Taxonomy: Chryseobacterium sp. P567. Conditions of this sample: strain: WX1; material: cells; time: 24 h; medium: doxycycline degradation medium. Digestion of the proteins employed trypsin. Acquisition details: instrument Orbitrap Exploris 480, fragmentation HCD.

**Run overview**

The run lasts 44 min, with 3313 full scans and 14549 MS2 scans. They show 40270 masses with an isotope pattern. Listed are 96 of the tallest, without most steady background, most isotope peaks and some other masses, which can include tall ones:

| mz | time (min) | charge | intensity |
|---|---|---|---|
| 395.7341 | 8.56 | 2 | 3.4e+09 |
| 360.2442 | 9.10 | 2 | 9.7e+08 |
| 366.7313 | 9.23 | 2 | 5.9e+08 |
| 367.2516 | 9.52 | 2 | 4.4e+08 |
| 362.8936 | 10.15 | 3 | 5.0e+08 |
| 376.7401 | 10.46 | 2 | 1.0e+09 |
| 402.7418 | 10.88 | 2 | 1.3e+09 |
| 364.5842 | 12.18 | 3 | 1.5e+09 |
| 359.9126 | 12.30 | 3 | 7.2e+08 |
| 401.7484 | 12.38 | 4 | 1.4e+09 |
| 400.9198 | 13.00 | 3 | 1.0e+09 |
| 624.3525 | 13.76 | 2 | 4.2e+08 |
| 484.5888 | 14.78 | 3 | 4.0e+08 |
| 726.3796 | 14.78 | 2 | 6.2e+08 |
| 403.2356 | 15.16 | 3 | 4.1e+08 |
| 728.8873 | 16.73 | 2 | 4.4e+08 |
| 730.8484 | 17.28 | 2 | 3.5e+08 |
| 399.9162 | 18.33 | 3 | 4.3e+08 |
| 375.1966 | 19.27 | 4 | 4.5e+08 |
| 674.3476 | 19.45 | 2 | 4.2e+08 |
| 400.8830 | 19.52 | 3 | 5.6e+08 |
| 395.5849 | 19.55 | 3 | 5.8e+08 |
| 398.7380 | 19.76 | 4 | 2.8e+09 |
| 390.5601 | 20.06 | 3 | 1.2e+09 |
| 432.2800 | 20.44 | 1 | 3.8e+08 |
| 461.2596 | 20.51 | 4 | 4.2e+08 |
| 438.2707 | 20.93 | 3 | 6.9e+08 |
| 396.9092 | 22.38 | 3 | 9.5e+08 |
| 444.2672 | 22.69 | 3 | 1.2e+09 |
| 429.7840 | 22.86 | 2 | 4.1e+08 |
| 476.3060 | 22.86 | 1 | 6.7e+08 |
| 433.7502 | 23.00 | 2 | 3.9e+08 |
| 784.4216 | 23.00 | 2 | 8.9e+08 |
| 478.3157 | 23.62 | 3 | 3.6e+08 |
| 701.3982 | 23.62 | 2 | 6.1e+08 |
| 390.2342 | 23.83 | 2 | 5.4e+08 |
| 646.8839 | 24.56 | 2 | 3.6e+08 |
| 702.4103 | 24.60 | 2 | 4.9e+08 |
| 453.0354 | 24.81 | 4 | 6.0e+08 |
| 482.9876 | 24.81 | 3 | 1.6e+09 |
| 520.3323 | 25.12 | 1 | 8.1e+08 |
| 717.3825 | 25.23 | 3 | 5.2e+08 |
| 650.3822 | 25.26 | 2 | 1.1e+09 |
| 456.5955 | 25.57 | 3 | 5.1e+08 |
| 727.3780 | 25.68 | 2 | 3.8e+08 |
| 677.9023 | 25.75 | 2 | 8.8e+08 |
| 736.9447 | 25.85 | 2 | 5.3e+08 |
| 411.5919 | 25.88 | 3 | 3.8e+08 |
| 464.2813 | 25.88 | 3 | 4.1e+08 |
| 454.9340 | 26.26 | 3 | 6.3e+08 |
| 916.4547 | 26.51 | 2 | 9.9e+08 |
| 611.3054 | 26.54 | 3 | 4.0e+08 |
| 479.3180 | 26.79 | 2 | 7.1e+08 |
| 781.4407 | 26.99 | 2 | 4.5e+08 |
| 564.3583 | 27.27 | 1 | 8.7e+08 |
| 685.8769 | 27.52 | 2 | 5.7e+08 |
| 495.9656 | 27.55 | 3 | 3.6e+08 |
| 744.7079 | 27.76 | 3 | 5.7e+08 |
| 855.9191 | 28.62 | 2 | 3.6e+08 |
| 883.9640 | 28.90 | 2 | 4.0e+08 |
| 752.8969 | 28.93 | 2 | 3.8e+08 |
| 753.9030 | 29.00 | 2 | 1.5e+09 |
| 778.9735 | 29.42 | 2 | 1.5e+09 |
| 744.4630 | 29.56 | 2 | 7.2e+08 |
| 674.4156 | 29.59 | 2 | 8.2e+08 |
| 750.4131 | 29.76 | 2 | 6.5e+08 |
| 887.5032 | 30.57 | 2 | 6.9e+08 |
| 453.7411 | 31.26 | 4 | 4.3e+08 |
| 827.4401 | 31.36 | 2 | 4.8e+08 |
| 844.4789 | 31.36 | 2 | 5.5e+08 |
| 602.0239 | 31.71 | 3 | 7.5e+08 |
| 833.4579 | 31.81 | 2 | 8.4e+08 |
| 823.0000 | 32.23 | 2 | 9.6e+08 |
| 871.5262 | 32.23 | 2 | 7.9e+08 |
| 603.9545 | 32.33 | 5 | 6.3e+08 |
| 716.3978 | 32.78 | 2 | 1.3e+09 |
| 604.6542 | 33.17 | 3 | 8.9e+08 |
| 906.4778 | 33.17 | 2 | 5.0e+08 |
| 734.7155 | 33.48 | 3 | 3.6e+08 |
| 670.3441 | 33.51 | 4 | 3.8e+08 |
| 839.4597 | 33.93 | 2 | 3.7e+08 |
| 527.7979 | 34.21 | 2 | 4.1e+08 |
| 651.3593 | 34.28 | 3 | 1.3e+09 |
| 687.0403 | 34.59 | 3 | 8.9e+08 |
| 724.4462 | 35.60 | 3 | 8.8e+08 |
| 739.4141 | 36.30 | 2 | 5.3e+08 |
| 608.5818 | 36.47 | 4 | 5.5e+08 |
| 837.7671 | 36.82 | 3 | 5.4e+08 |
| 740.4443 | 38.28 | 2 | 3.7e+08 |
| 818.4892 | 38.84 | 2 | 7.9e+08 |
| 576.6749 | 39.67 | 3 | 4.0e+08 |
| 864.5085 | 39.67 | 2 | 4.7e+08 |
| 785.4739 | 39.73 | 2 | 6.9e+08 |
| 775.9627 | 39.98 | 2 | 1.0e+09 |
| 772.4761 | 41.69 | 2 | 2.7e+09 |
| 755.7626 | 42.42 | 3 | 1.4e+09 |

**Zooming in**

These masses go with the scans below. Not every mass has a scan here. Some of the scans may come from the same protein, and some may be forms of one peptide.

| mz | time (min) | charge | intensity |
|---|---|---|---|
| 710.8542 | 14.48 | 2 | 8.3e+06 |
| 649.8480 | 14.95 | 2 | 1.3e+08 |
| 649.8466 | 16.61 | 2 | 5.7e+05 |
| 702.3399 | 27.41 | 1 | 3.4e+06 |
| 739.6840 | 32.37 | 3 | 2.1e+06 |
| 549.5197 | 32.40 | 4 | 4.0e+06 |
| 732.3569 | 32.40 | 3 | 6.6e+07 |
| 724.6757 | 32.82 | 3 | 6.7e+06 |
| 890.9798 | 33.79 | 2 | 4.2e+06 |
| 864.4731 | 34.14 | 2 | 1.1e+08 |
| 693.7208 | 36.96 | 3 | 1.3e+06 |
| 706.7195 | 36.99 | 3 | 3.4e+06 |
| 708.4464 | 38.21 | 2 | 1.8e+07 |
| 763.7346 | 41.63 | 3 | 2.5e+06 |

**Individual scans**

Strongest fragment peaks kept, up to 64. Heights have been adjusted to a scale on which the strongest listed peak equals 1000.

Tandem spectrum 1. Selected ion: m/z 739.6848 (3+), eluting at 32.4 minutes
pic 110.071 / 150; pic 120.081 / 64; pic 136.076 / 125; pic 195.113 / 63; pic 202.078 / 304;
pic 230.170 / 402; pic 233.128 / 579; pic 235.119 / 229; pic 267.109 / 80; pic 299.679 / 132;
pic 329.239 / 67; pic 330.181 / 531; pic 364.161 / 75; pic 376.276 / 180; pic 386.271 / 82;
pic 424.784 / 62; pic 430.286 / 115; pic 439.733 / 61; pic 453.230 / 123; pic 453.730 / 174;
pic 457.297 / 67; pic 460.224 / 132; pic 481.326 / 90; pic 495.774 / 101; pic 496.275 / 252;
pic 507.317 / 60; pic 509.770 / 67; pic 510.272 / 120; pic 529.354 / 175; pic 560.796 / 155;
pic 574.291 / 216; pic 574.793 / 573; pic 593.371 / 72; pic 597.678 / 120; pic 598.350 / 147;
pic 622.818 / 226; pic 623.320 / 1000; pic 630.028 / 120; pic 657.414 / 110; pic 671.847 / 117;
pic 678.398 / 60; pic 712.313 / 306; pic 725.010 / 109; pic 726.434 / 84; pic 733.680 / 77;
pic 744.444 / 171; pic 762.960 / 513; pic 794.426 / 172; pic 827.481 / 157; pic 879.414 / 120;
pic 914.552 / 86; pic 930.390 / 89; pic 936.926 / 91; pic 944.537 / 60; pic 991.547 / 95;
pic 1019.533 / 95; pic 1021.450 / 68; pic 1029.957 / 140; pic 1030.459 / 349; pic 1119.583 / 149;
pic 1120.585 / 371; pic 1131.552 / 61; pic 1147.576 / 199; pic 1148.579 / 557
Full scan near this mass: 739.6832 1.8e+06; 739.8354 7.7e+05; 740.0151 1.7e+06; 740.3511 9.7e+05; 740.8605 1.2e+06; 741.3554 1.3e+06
Likeliest peptide: [TMT6plex]-DDTNSTIYFDGTEMK[TMT6plex] + a sodium ion in place of a proton (+21.982 Da) (site open)
ID confidence: less likely
Matched peaks:
- tag ion, 230.170
- y1+, 376.276
- y5+, 794.426
- b2+, 460.224
- immonium Y, 136.076
- y13++, 879.414
- y14++, 936.926
- p-H2O+++, 733.680
- immonium F, 120.081
- y2+, 507.317

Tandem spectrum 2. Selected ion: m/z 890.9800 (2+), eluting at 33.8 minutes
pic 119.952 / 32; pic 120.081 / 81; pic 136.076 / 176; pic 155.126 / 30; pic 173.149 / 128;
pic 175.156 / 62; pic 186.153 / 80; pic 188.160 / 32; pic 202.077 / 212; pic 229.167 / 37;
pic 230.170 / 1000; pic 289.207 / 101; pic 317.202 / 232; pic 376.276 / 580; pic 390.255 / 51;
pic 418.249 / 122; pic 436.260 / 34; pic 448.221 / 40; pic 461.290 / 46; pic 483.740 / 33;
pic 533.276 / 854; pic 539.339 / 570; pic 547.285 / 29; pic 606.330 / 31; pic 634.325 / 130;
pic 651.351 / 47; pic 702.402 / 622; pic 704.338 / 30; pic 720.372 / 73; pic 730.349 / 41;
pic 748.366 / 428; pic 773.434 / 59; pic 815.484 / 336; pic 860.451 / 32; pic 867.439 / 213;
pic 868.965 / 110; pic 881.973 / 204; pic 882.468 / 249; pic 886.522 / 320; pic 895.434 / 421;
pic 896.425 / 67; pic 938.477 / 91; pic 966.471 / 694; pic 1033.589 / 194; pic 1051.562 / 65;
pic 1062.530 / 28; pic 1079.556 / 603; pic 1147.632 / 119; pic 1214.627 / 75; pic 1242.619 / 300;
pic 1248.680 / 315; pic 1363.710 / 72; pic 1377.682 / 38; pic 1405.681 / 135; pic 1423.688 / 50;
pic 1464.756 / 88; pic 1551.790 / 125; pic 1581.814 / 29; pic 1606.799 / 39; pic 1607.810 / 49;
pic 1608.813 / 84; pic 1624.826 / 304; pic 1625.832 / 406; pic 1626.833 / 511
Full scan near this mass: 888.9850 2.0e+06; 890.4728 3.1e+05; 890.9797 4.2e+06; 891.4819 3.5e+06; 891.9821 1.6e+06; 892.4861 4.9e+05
Likeliest peptide: [TMT6plex]-STDTNFALYYK[TMT6plex]
ID confidence: almost certain
Matched peaks:
- tag ion, 230.170
- b3+, 533.276
- b7+, 966.471
- y3+, 702.402
- b8+, 1079.556
- y1+, 376.276
- y2+, 539.339
- b5+, 748.366
- b6+, 895.434
- y4+, 815.484
- y5+, 886.522
- y8+, 1248.680
- b9+, 1242.619
- p-NH3++, 882.468
- b1+, 317.202
- a6+, 867.439
- p-H2O++, 881.973
- y6+, 1033.589
- immonium Y, 136.076
- b10+, 1405.681
- b4+, 634.325
- b2+, 418.249
- y7+, 1147.632
- a1+, 289.207
- a7+, 938.477
- y10+, 1464.756
- immonium F, 120.081
- a9+, 1214.627
- a5+, 720.372
- y9+, 1363.710
- a8+, 1051.562
- a2+, 390.255
- b5-H2O+, 730.349
- a10+, 1377.682
- a4+, 606.330
- b8-NH3+, 1062.530

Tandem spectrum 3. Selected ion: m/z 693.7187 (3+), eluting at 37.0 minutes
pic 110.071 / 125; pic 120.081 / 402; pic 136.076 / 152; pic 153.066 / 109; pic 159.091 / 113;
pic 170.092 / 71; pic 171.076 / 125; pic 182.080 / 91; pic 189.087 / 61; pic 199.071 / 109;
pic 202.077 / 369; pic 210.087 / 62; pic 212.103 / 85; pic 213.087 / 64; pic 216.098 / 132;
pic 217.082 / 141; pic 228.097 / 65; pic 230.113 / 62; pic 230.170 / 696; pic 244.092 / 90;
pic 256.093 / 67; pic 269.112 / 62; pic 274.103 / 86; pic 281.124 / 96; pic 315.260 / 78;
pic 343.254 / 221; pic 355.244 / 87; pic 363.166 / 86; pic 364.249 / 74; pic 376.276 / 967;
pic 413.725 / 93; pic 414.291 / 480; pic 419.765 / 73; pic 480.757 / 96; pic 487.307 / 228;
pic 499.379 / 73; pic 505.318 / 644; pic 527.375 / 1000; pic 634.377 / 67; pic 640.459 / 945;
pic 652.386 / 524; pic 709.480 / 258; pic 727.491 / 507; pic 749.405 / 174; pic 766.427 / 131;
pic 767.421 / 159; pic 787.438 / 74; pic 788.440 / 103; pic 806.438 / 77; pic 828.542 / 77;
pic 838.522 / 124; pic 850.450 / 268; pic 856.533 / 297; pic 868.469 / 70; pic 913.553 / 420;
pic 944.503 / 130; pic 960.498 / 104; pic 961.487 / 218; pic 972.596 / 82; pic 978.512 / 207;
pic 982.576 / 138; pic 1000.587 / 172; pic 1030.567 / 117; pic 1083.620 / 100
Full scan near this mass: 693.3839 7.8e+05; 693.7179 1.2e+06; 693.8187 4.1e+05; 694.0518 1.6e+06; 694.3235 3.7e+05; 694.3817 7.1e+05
Likeliest peptide: [TMT6plex]-LALLSEGSTQTN[Ammonia-loss]FEK[TMT6plex]
ID confidence: about even
Runners-up: [TMT6plex]-LALLSEGSTQ[Ammonia-loss]TNFEK[TMT6plex] - less likely
Same sequence; the site is what is uncertain.
Matched peaks (best match):
- b3+, 527.375
- y1+, 376.276
- b4+, 640.459
- tag ion, 230.170
- y2+, 505.318
- y3+, 652.386
- b5+, 727.491
- b2+, 414.291
- b7+, 913.553
- immonium F, 120.081
- b6+, 856.533
- y5+, 850.450
- b5-H2O+, 709.480
- y2-H2O+, 487.307
- b1+, 343.254
- y6-NH3+, 961.487
- y6+, 978.512
- y4+, 749.405
- b8+, 1000.587
- internal SE, 217.082
- b8-H2O+, 982.576
- internal TN[Ammonia-loss]-CO, 171.076
- b6-H2O+, 838.522
- internal TN[Ammonia-loss], 199.071
- y6-H2O+, 960.498
- b9-H2O+, 1083.620
- y6-H2O++, 480.757
- internal SEG, 274.103
- internal TQ-H2O, 212.103
- a8+, 972.596
- a1+, 315.260
- a6+, 828.542
- a3+, 499.379
- internal SEG-H2O, 256.093
- y3-H2O+, 634.377
- internal TQ, 230.113
- internal ST, 189.087

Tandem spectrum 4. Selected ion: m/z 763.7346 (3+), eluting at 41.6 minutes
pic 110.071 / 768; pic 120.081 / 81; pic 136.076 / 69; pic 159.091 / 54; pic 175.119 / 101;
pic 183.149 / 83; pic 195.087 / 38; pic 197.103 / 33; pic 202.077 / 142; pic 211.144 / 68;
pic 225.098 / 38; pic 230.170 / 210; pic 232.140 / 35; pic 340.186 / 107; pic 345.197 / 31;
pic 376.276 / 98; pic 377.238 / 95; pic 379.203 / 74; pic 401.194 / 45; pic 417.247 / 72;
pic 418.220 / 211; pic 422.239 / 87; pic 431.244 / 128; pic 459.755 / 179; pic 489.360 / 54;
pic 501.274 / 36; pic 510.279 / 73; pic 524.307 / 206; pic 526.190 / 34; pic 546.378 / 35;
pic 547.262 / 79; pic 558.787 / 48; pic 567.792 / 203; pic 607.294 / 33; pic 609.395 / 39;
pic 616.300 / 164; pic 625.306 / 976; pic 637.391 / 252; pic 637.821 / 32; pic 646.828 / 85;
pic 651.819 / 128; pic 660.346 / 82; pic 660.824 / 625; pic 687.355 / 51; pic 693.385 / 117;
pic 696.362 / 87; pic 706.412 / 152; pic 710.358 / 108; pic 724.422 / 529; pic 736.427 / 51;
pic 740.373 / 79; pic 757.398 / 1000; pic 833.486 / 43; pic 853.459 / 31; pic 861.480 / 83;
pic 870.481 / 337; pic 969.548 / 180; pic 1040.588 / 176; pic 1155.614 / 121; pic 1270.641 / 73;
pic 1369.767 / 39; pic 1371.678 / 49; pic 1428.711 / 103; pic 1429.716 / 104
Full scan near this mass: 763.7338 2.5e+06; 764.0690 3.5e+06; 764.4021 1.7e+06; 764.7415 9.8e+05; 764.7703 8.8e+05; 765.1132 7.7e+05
Likeliest peptide: [TMT6plex]-FFISHGTDDAVIPLEWGR
ID confidence: almost certain
Matched peaks:
- y6+, 757.398
- b9++, 625.306
- immonium H, 110.071
- b10++, 660.824
- b4+, 724.422
- y7+, 870.481
- b3+, 637.391
- y3+, 418.220
- tag ion, 230.170
- b2+, 524.307
- b8++, 567.792
- y8+, 969.548
- b6++, 459.755
- y9+, 1040.588
- b9-H2O++, 616.300
- b4-H2O+, 706.412
- b10-H2O++, 651.819
- b5++, 431.244
- y10+, 1155.614
- b11++, 710.358
- internal PLE, 340.186
- y13+ iso1, 1429.716
- y13+, 1428.711
- y1+, 175.119
- b1+, 377.238
- b5-H2O++, 422.239
- b5+, 861.480
- internal IP-CO, 183.149
- y5+, 660.346
- immonium F, 120.081
- y6-NH3+, 740.373
- y4+, 547.262
- y6++, 379.203
- y11+, 1270.641
- b7++, 510.279
- internal IP, 211.144
- immonium W, 159.091
- y12+, 1371.678
- b8-H2O++, 558.787
- y3-NH3+, 401.194
- a5+, 833.486
- a3+, 609.395
- internal SH, 225.098
- internal HG, 195.087
- b7-H2O++, 501.274
- y2+, 232.140
- internal SH-CO, 197.103
- y7-NH3+, 853.459

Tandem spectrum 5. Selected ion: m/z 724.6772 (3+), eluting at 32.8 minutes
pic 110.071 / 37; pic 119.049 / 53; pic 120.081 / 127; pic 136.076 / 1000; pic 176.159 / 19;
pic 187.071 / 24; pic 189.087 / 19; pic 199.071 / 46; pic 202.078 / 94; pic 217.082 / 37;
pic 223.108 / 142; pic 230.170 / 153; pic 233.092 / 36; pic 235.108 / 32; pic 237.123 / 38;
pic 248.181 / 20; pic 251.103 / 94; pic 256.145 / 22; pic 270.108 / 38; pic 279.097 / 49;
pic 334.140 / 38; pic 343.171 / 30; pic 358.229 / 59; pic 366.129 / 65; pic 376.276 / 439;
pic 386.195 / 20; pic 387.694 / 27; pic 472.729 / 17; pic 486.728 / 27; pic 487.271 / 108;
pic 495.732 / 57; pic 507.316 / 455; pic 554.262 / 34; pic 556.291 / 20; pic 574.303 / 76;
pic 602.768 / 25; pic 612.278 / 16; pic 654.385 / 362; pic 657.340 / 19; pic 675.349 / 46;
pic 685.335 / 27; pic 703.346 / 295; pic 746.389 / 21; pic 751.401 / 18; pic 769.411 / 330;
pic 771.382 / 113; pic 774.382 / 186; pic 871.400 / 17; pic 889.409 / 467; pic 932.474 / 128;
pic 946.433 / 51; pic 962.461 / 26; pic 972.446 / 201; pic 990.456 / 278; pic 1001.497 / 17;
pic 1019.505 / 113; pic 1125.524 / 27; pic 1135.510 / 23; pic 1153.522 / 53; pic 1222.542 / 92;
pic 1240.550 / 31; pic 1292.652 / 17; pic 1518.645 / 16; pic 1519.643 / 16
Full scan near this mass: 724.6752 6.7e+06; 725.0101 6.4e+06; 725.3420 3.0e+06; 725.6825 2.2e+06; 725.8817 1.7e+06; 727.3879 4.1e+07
Likeliest peptide: [TMT6plex]-QESEADTYSYDFMK[TMT6plex]
ID confidence: almost certain
Matched peaks:
- immonium Y, 136.076
- b6+, 889.409
- y2+, 507.316
- y1+, 376.276
- y3+, 654.385
- y4+, 769.411
- b4+, 703.346
- b7+, 990.456
- b7-H2O+, 972.446
- b5+, 774.382
- tag ion, 230.170
- internal YS-CO, 223.108
- y5+, 932.474
- immonium F, 120.081
- y6+, 1019.505
- b2+, 487.271
- internal YS, 251.103
- b9-H2O+, 1222.542
- b3+, 574.303
- internal SYD, 366.129
- b1+, 358.229
- b8+, 1153.522
- internal YD, 279.097
- a4+, 675.349
- internal ES-H2O, 199.071
- internal ES, 217.082
- internal YS-H2O, 233.092
- b9+, 1240.550
- a8+, 1125.524
- b4-H2O+, 685.335
- a7+, 962.461
- internal AD, 187.071
- b8-H2O+, 1135.510
- a5+, 746.389
- b3-H2O+, 556.291
- internal ES-CO, 189.087
- y4-H2O+, 751.401
- b6-H2O+, 871.400
- y6-H2O+, 1001.497
- b11+ iso1, 1519.643
- b11+, 1518.645

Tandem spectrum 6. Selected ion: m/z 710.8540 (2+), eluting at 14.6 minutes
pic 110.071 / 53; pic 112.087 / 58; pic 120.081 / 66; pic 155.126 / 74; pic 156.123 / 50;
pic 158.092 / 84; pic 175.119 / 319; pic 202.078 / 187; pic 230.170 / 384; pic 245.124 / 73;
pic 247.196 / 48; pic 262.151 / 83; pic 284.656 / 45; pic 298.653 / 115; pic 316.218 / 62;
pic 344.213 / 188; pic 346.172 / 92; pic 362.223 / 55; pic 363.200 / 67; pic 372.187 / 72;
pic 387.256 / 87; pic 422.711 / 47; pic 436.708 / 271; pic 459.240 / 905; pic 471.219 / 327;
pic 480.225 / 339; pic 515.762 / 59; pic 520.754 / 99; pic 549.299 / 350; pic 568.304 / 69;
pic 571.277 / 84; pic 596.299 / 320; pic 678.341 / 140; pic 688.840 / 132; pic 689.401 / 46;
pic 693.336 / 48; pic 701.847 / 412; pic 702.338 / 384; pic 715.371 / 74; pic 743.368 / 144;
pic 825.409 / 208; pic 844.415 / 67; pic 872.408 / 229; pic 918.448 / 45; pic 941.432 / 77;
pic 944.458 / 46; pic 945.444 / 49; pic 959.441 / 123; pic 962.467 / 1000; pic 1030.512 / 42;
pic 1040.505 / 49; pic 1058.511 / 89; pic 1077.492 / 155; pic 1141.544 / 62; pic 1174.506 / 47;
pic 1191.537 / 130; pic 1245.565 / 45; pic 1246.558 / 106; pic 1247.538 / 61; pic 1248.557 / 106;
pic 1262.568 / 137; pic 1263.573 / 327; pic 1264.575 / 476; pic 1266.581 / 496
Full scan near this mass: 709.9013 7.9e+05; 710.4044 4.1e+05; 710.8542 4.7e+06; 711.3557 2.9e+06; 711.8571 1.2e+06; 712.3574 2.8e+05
Likeliest peptide: [TMT6plex]-NDHFESVTSR
ID confidence: almost certain
Matched peaks:
- y8+, 962.467
- b2+, 459.240
- p-H2O++, 701.847
- p-NH3++, 702.338
- tag ion, 230.170
- y5+, 549.299
- b6++, 480.225
- b6-H2O++, 471.219
- b3+, 596.299
- y1+, 175.119
- b5++, 436.708
- b5+, 872.408
- y7+, 825.409
- b1+, 344.213
- y9+, 1077.492
- b4+, 743.368
- y6+, 678.341
- b6+, 959.441
- b7-H2O++, 520.754
- y3-NH3+, 346.172
- b7+, 1058.511
- y1-NH3+, 158.092
- b8-H2O++, 571.277
- y2+, 262.151
- b6-H2O+, 941.432
- a4+, 715.371
- y2-NH3+, 245.124
- a3+, 568.304
- a5+, 844.415
- y3+, 363.200
- immonium F, 120.081
- a1+, 316.218
- b8-H2O+, 1141.544
- immonium R-NH3, 112.087
- immonium H, 110.071
- b7-H2O+, 1040.505
- y8-NH3+, 945.444
- y8-H2O+, 944.458
- a7+, 1030.512

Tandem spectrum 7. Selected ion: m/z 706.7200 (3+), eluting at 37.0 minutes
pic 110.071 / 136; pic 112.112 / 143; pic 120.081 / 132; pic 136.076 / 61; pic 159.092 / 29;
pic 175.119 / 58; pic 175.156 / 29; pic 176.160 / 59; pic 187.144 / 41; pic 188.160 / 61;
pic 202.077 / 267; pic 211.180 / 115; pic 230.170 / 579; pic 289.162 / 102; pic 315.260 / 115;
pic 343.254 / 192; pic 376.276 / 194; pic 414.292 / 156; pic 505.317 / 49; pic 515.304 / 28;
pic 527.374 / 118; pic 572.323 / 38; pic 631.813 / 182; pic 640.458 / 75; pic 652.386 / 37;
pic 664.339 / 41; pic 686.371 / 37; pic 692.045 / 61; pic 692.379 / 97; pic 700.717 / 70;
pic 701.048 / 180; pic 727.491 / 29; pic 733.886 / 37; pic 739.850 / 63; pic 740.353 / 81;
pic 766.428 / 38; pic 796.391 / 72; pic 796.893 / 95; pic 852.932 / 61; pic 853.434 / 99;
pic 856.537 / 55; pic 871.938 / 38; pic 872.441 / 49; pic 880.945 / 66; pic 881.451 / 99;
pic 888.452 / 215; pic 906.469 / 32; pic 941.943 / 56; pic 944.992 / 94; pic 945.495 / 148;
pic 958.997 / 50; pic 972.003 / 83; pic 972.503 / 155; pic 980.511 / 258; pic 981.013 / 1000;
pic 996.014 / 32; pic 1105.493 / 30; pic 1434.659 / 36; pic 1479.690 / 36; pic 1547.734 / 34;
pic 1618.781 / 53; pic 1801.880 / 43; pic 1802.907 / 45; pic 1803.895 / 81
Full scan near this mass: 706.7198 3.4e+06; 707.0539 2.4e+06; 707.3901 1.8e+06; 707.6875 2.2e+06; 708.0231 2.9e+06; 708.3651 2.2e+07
Likeliest peptide: unknown

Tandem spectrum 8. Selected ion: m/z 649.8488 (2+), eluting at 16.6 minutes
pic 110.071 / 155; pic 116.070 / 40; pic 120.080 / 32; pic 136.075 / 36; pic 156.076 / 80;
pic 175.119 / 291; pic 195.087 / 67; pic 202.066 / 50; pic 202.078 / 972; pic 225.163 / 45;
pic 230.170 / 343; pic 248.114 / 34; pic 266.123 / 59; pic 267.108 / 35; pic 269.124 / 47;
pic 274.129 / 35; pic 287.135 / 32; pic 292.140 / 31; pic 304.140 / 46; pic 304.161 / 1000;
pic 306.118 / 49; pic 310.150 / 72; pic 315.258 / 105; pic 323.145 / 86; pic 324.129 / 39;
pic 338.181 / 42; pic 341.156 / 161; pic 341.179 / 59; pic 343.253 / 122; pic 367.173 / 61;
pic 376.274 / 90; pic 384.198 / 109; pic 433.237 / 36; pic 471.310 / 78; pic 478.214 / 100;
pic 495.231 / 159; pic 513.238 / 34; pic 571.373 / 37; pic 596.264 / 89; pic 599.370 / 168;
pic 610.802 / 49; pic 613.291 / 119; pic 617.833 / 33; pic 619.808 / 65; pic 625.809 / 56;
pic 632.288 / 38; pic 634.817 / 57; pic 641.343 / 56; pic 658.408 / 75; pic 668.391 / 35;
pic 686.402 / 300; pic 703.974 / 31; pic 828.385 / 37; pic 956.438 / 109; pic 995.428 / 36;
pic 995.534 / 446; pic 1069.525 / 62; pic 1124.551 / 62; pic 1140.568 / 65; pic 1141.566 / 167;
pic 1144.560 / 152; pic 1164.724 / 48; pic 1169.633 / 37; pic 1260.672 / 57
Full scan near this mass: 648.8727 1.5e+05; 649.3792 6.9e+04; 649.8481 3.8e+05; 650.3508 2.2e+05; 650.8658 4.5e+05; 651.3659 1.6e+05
Likeliest peptide: [TMT6plex]-LQQSPPDER
ID confidence: highly likely
Matched peaks:
- y2+, 304.161
- b7+, 995.534
- tag ion, 230.170
- b4+, 686.402
- y1+, 175.119
- b3+, 599.370
- b1+, 343.253
- y5+, 613.291
- y8+, 956.438
- a1+, 315.258
- y5-NH3+, 596.264
- b2+, 471.310
- a4+, 658.408
- p-NH3++, 641.343
- a3+, 571.373
- y7+, 828.385
- b4-H2O+, 668.391
- y2-NH3+, 287.135

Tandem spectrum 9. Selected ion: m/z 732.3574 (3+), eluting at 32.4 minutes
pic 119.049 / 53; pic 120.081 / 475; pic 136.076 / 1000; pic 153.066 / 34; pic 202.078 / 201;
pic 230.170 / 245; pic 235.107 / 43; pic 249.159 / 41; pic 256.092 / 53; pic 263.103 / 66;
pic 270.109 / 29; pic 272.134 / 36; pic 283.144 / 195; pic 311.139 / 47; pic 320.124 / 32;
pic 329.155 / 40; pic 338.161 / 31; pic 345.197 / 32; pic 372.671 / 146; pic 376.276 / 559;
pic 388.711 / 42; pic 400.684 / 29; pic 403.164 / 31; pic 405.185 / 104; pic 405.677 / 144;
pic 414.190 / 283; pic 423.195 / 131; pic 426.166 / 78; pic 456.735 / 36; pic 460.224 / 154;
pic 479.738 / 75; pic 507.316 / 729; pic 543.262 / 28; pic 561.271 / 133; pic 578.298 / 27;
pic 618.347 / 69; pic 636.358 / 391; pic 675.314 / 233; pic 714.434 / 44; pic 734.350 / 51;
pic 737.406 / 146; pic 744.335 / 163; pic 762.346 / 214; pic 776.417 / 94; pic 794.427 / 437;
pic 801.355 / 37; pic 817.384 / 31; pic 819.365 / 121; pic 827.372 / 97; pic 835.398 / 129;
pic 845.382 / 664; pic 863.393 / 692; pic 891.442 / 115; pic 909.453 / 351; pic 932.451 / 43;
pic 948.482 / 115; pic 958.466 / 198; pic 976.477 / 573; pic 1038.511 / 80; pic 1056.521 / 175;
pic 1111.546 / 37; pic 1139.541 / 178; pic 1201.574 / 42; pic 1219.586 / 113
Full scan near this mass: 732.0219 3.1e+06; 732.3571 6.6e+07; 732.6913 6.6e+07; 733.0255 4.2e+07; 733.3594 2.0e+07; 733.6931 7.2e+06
Likeliest peptide: [TMT6plex]-DDTNSTIYFDGTEMK[TMT6plex]
ID confidence: almost certain
Matched peaks:
- immonium Y, 136.076
- y2+, 507.316
- b6+, 863.393
- b6-H2O+, 845.382
- b7+, 976.477
- y1+, 376.276
- immonium F, 120.081
- y5+, 794.427
- y3+, 636.358
- y6+, 909.453
- tag ion, 230.170
- b4+, 675.314
- b5+, 762.346
- b7-H2O+, 958.466
- internal YF-CO, 283.144
- b8+, 1139.541
- y7+, 1056.521
- b5-H2O+, 744.335
- b2+, 460.224
- y4+, 737.406
- b3+, 561.271
- a6+, 835.398
- a7+, 948.482
- y6-H2O+, 891.442
- y8+, 1219.586
- y5-H2O+, 776.417
- y7-H2O+, 1038.511
- internal YFD, 426.166
- y3-H2O+, 618.347
- internal FD, 263.103
- a5+, 734.350
- internal YF, 311.139
- internal FD-CO, 235.107
- y8-H2O+, 1201.574
- y5-H2O++, 388.711
- a8+, 1111.546
- b1+, 345.197
- internal FDG, 320.124
- b3-H2O+, 543.262

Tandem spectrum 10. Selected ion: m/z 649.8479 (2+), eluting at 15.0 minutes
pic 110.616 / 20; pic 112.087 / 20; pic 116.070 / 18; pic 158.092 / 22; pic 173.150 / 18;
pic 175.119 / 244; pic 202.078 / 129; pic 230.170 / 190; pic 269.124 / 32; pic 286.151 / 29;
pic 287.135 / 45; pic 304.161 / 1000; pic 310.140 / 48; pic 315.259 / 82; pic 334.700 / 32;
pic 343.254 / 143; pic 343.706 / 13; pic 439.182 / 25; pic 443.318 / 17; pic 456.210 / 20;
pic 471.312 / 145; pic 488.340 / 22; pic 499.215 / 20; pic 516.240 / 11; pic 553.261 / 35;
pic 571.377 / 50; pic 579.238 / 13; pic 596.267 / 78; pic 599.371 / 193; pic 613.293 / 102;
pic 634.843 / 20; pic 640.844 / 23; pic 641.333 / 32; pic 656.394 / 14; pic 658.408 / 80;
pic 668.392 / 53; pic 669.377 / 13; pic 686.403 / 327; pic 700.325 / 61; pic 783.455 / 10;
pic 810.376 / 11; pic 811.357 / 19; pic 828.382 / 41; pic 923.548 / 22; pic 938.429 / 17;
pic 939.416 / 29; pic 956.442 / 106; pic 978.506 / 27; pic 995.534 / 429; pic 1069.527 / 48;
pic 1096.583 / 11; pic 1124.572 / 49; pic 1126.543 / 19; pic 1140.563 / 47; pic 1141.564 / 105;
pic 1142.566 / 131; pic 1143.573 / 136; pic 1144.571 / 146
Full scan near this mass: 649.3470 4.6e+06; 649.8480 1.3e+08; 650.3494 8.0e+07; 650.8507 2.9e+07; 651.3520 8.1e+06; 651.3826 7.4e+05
The same precursor as scan 8, but 2 min earlier. Recurring here: scan 8's b3+, b4+, b7+, y1+, y2+, y5+, y7+ and y8+.
Likeliest peptide: [TMT6plex]-LQQSPPDER
ID confidence: almost certain
Matched peaks:
- y2+, 304.161
- b7+, 995.534
- b4+, 686.403
- y1+, 175.119
- b3+, 599.371
- tag ion, 230.170
- b2+, 471.312
- b1+, 343.254
- y8+, 956.442
- y5+, 613.293
- a1+, 315.259
- a4+, 658.408
- y5-NH3+, 596.267
- y6+, 700.325
- b4-H2O+, 668.392
- a3+, 571.377
- b8+, 1124.572
- internal PPD, 310.140
- y2-NH3+, 287.135
- y7+, 828.382
- p-NH3++, 641.333
- y8-NH3+, 939.416
- y2-H2O+, 286.151
- b7-NH3+, 978.506
- internal PPDE, 439.182
- p-H2O++, 640.844
- y1-NH3+, 158.092
- immonium R-NH3, 112.087
- y4-NH3+, 499.215
- y7-NH3+, 811.357
- y8-H2O+, 938.429
- a2+, 443.318
- b4-NH3+, 669.377
- y7-H2O+, 810.376
- y4+, 516.240
- a8+, 1096.583
- b5+, 783.455

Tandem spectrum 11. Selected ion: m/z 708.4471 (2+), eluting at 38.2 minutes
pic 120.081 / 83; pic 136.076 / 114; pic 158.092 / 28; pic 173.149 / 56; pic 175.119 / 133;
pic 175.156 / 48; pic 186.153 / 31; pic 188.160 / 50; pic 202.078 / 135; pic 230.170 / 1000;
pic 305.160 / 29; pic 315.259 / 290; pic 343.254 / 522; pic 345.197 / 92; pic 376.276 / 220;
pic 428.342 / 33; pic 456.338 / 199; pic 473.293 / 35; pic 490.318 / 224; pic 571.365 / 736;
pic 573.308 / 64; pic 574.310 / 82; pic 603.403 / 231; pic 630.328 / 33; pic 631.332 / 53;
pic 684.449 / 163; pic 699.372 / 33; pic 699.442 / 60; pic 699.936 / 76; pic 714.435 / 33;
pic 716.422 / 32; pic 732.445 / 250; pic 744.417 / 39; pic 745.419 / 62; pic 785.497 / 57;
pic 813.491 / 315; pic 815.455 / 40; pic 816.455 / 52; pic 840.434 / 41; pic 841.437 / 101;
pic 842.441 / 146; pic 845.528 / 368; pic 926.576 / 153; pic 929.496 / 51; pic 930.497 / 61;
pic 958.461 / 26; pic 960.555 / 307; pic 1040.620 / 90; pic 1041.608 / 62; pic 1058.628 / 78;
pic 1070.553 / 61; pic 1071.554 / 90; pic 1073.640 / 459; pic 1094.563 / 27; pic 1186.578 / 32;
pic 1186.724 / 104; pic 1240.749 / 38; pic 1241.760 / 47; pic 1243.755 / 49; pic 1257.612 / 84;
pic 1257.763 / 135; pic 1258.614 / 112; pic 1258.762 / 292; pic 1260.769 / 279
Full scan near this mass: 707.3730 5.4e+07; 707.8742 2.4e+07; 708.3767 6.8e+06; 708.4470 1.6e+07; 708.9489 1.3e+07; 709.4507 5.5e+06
Likeliest peptide: [TMT6plex]-IIDIELNK[TMT6plex]
ID confidence: about even
Runners-up: [TMT6plex]-IIDLELNK[TMT6plex] - about even
The I/L forms fit the peaks equally well.
Matched peaks (best match):
- tag ion, 230.170
- b3+, 571.365
- b1+, 343.254
- y7+, 1073.640
- y5+, 845.528
- b5+, 813.491
- y6+, 960.555
- a1+, 315.259
- y4+, 732.445
- y3+, 603.403
- y2+, 490.318
- y1+, 376.276
- b2+, 456.338
- b4+, 684.449
- b6+, 926.576
- b7+, 1040.620
- p-NH3++, 699.936
- p-H2O++, 699.442
- a5+, 785.497
- y2-NH3+, 473.293
- a2+, 428.342
- y4-H2O+, 714.435

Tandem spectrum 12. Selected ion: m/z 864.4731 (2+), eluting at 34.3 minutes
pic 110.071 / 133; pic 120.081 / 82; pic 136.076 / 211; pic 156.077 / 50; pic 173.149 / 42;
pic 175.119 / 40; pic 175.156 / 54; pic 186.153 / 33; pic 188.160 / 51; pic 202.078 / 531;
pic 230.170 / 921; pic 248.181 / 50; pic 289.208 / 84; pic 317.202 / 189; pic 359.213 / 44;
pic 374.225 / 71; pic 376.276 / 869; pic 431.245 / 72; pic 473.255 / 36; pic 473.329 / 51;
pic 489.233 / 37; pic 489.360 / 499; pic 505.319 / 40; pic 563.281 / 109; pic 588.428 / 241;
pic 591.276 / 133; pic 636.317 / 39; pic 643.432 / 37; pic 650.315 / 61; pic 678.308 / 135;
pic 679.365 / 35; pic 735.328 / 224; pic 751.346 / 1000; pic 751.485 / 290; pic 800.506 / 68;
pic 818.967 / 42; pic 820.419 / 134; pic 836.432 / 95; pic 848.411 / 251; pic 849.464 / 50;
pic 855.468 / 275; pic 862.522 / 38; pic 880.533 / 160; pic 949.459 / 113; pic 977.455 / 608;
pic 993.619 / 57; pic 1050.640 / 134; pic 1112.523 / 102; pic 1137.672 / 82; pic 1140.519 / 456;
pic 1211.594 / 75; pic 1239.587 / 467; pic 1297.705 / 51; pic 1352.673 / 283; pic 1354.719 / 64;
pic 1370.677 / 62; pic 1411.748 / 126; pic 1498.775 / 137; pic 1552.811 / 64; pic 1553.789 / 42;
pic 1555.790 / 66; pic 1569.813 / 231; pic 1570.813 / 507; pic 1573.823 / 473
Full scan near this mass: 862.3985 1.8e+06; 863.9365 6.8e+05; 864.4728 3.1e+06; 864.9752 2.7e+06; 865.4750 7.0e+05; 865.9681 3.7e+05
Likeliest peptide: [TMT6plex]-SGGC[Carbamidomethyl]SGLEYVLK[TMT6plex]
ID confidence: almost certain
Matched peaks:
- tag ion, 230.170
- y1+, 376.276
- b8+, 977.455
- y2+, 489.360
- b10+, 1239.587
- b9+, 1140.519
- y4+, 751.485
- b11+, 1352.673
- p-H2O++, 855.468
- b7+, 848.411
- y3+, 588.428
- b6+, 735.328
- immonium Y, 136.076
- b1+, 317.202
- y5+, 880.533
- b5+, 678.308
- a7+, 820.419
- y7+, 1050.640
- b4+, 591.276
- y11+, 1411.748
- a8+, 949.459
- a4+, 563.281
- a9+, 1112.523
- a1+, 289.208
- y8+, 1137.672
- a10+, 1211.594
- b3+, 431.245
- b2+, 374.225
- y10+, 1354.719
- a5+, 650.315
- y6+, 993.619
- y9+, 1297.705
- y5-H2O+, 862.522

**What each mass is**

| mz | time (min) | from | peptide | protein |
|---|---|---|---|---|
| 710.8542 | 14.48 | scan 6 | [TMT6plex]-NDHFESVTSR | Uncharacterized protein (A0A411DQ12) |
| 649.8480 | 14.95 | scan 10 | [TMT6plex]-LQQSPPDER | Uncharacterized protein (A0A411DQ12) |
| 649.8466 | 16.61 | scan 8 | [TMT6plex]-LQQSPPDER | Uncharacterized protein (A0A411DQ12) |
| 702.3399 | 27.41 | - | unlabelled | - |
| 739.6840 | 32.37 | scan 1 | [TMT6plex]-DDTNSTIYFDGTEMK[TMT6plex] + a sodium ion in place of a proton (+21.982 Da) (site open) (only a guess) | Ribokinase (A0A411DJS6), if the peptide is right |
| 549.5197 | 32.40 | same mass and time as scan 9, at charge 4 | [TMT6plex]-DDTNSTIYFDGTEMK[TMT6plex] | Ribokinase (A0A411DJS6) |
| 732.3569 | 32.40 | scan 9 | [TMT6plex]-DDTNSTIYFDGTEMK[TMT6plex] | Ribokinase (A0A411DJS6) |
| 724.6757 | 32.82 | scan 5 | [TMT6plex]-QESEADTYSYDFMK[TMT6plex] | Peptidase (A0A411DNG6) |
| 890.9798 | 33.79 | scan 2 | [TMT6plex]-STDTNFALYYK[TMT6plex] | TonB-dependent receptor (A0A411DLW0) |
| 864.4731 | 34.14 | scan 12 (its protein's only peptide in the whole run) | [TMT6plex]-SGGC[Carbamidomethyl]SGLEYVLK[TMT6plex] | Iron-sulfur cluster assembly accessory protein (A0A1Z3W6M3) (rests on one peptide) |
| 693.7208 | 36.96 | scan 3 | [TMT6plex]-LALLSEGSTQTN[Ammonia-loss]FEK[TMT6plex] (only a guess) | Peptidase (A0A411DNG6) (or a close relative), if the peptide is right |
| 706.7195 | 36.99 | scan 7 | unlabelled | - |
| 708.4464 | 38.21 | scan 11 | [TMT6plex]-IIDIELNK[TMT6plex] (I or L uncertain) | ATP-dependent Clp protease ATP-binding subunit (A0A411DS13) |
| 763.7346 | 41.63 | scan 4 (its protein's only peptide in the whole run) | [TMT6plex]-FFISHGTDDAVIPLEWGR | Phospholipase (A0A411DQT8) (rests on one peptide) |

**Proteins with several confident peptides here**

- Scans 6, 8 and 10: 2 peptides of Uncharacterized protein (EU348_14895, A0A411DQ12, Chryseobacterium indologenes). These scans cover residues 100-108 and 127-136 of its 157 residues.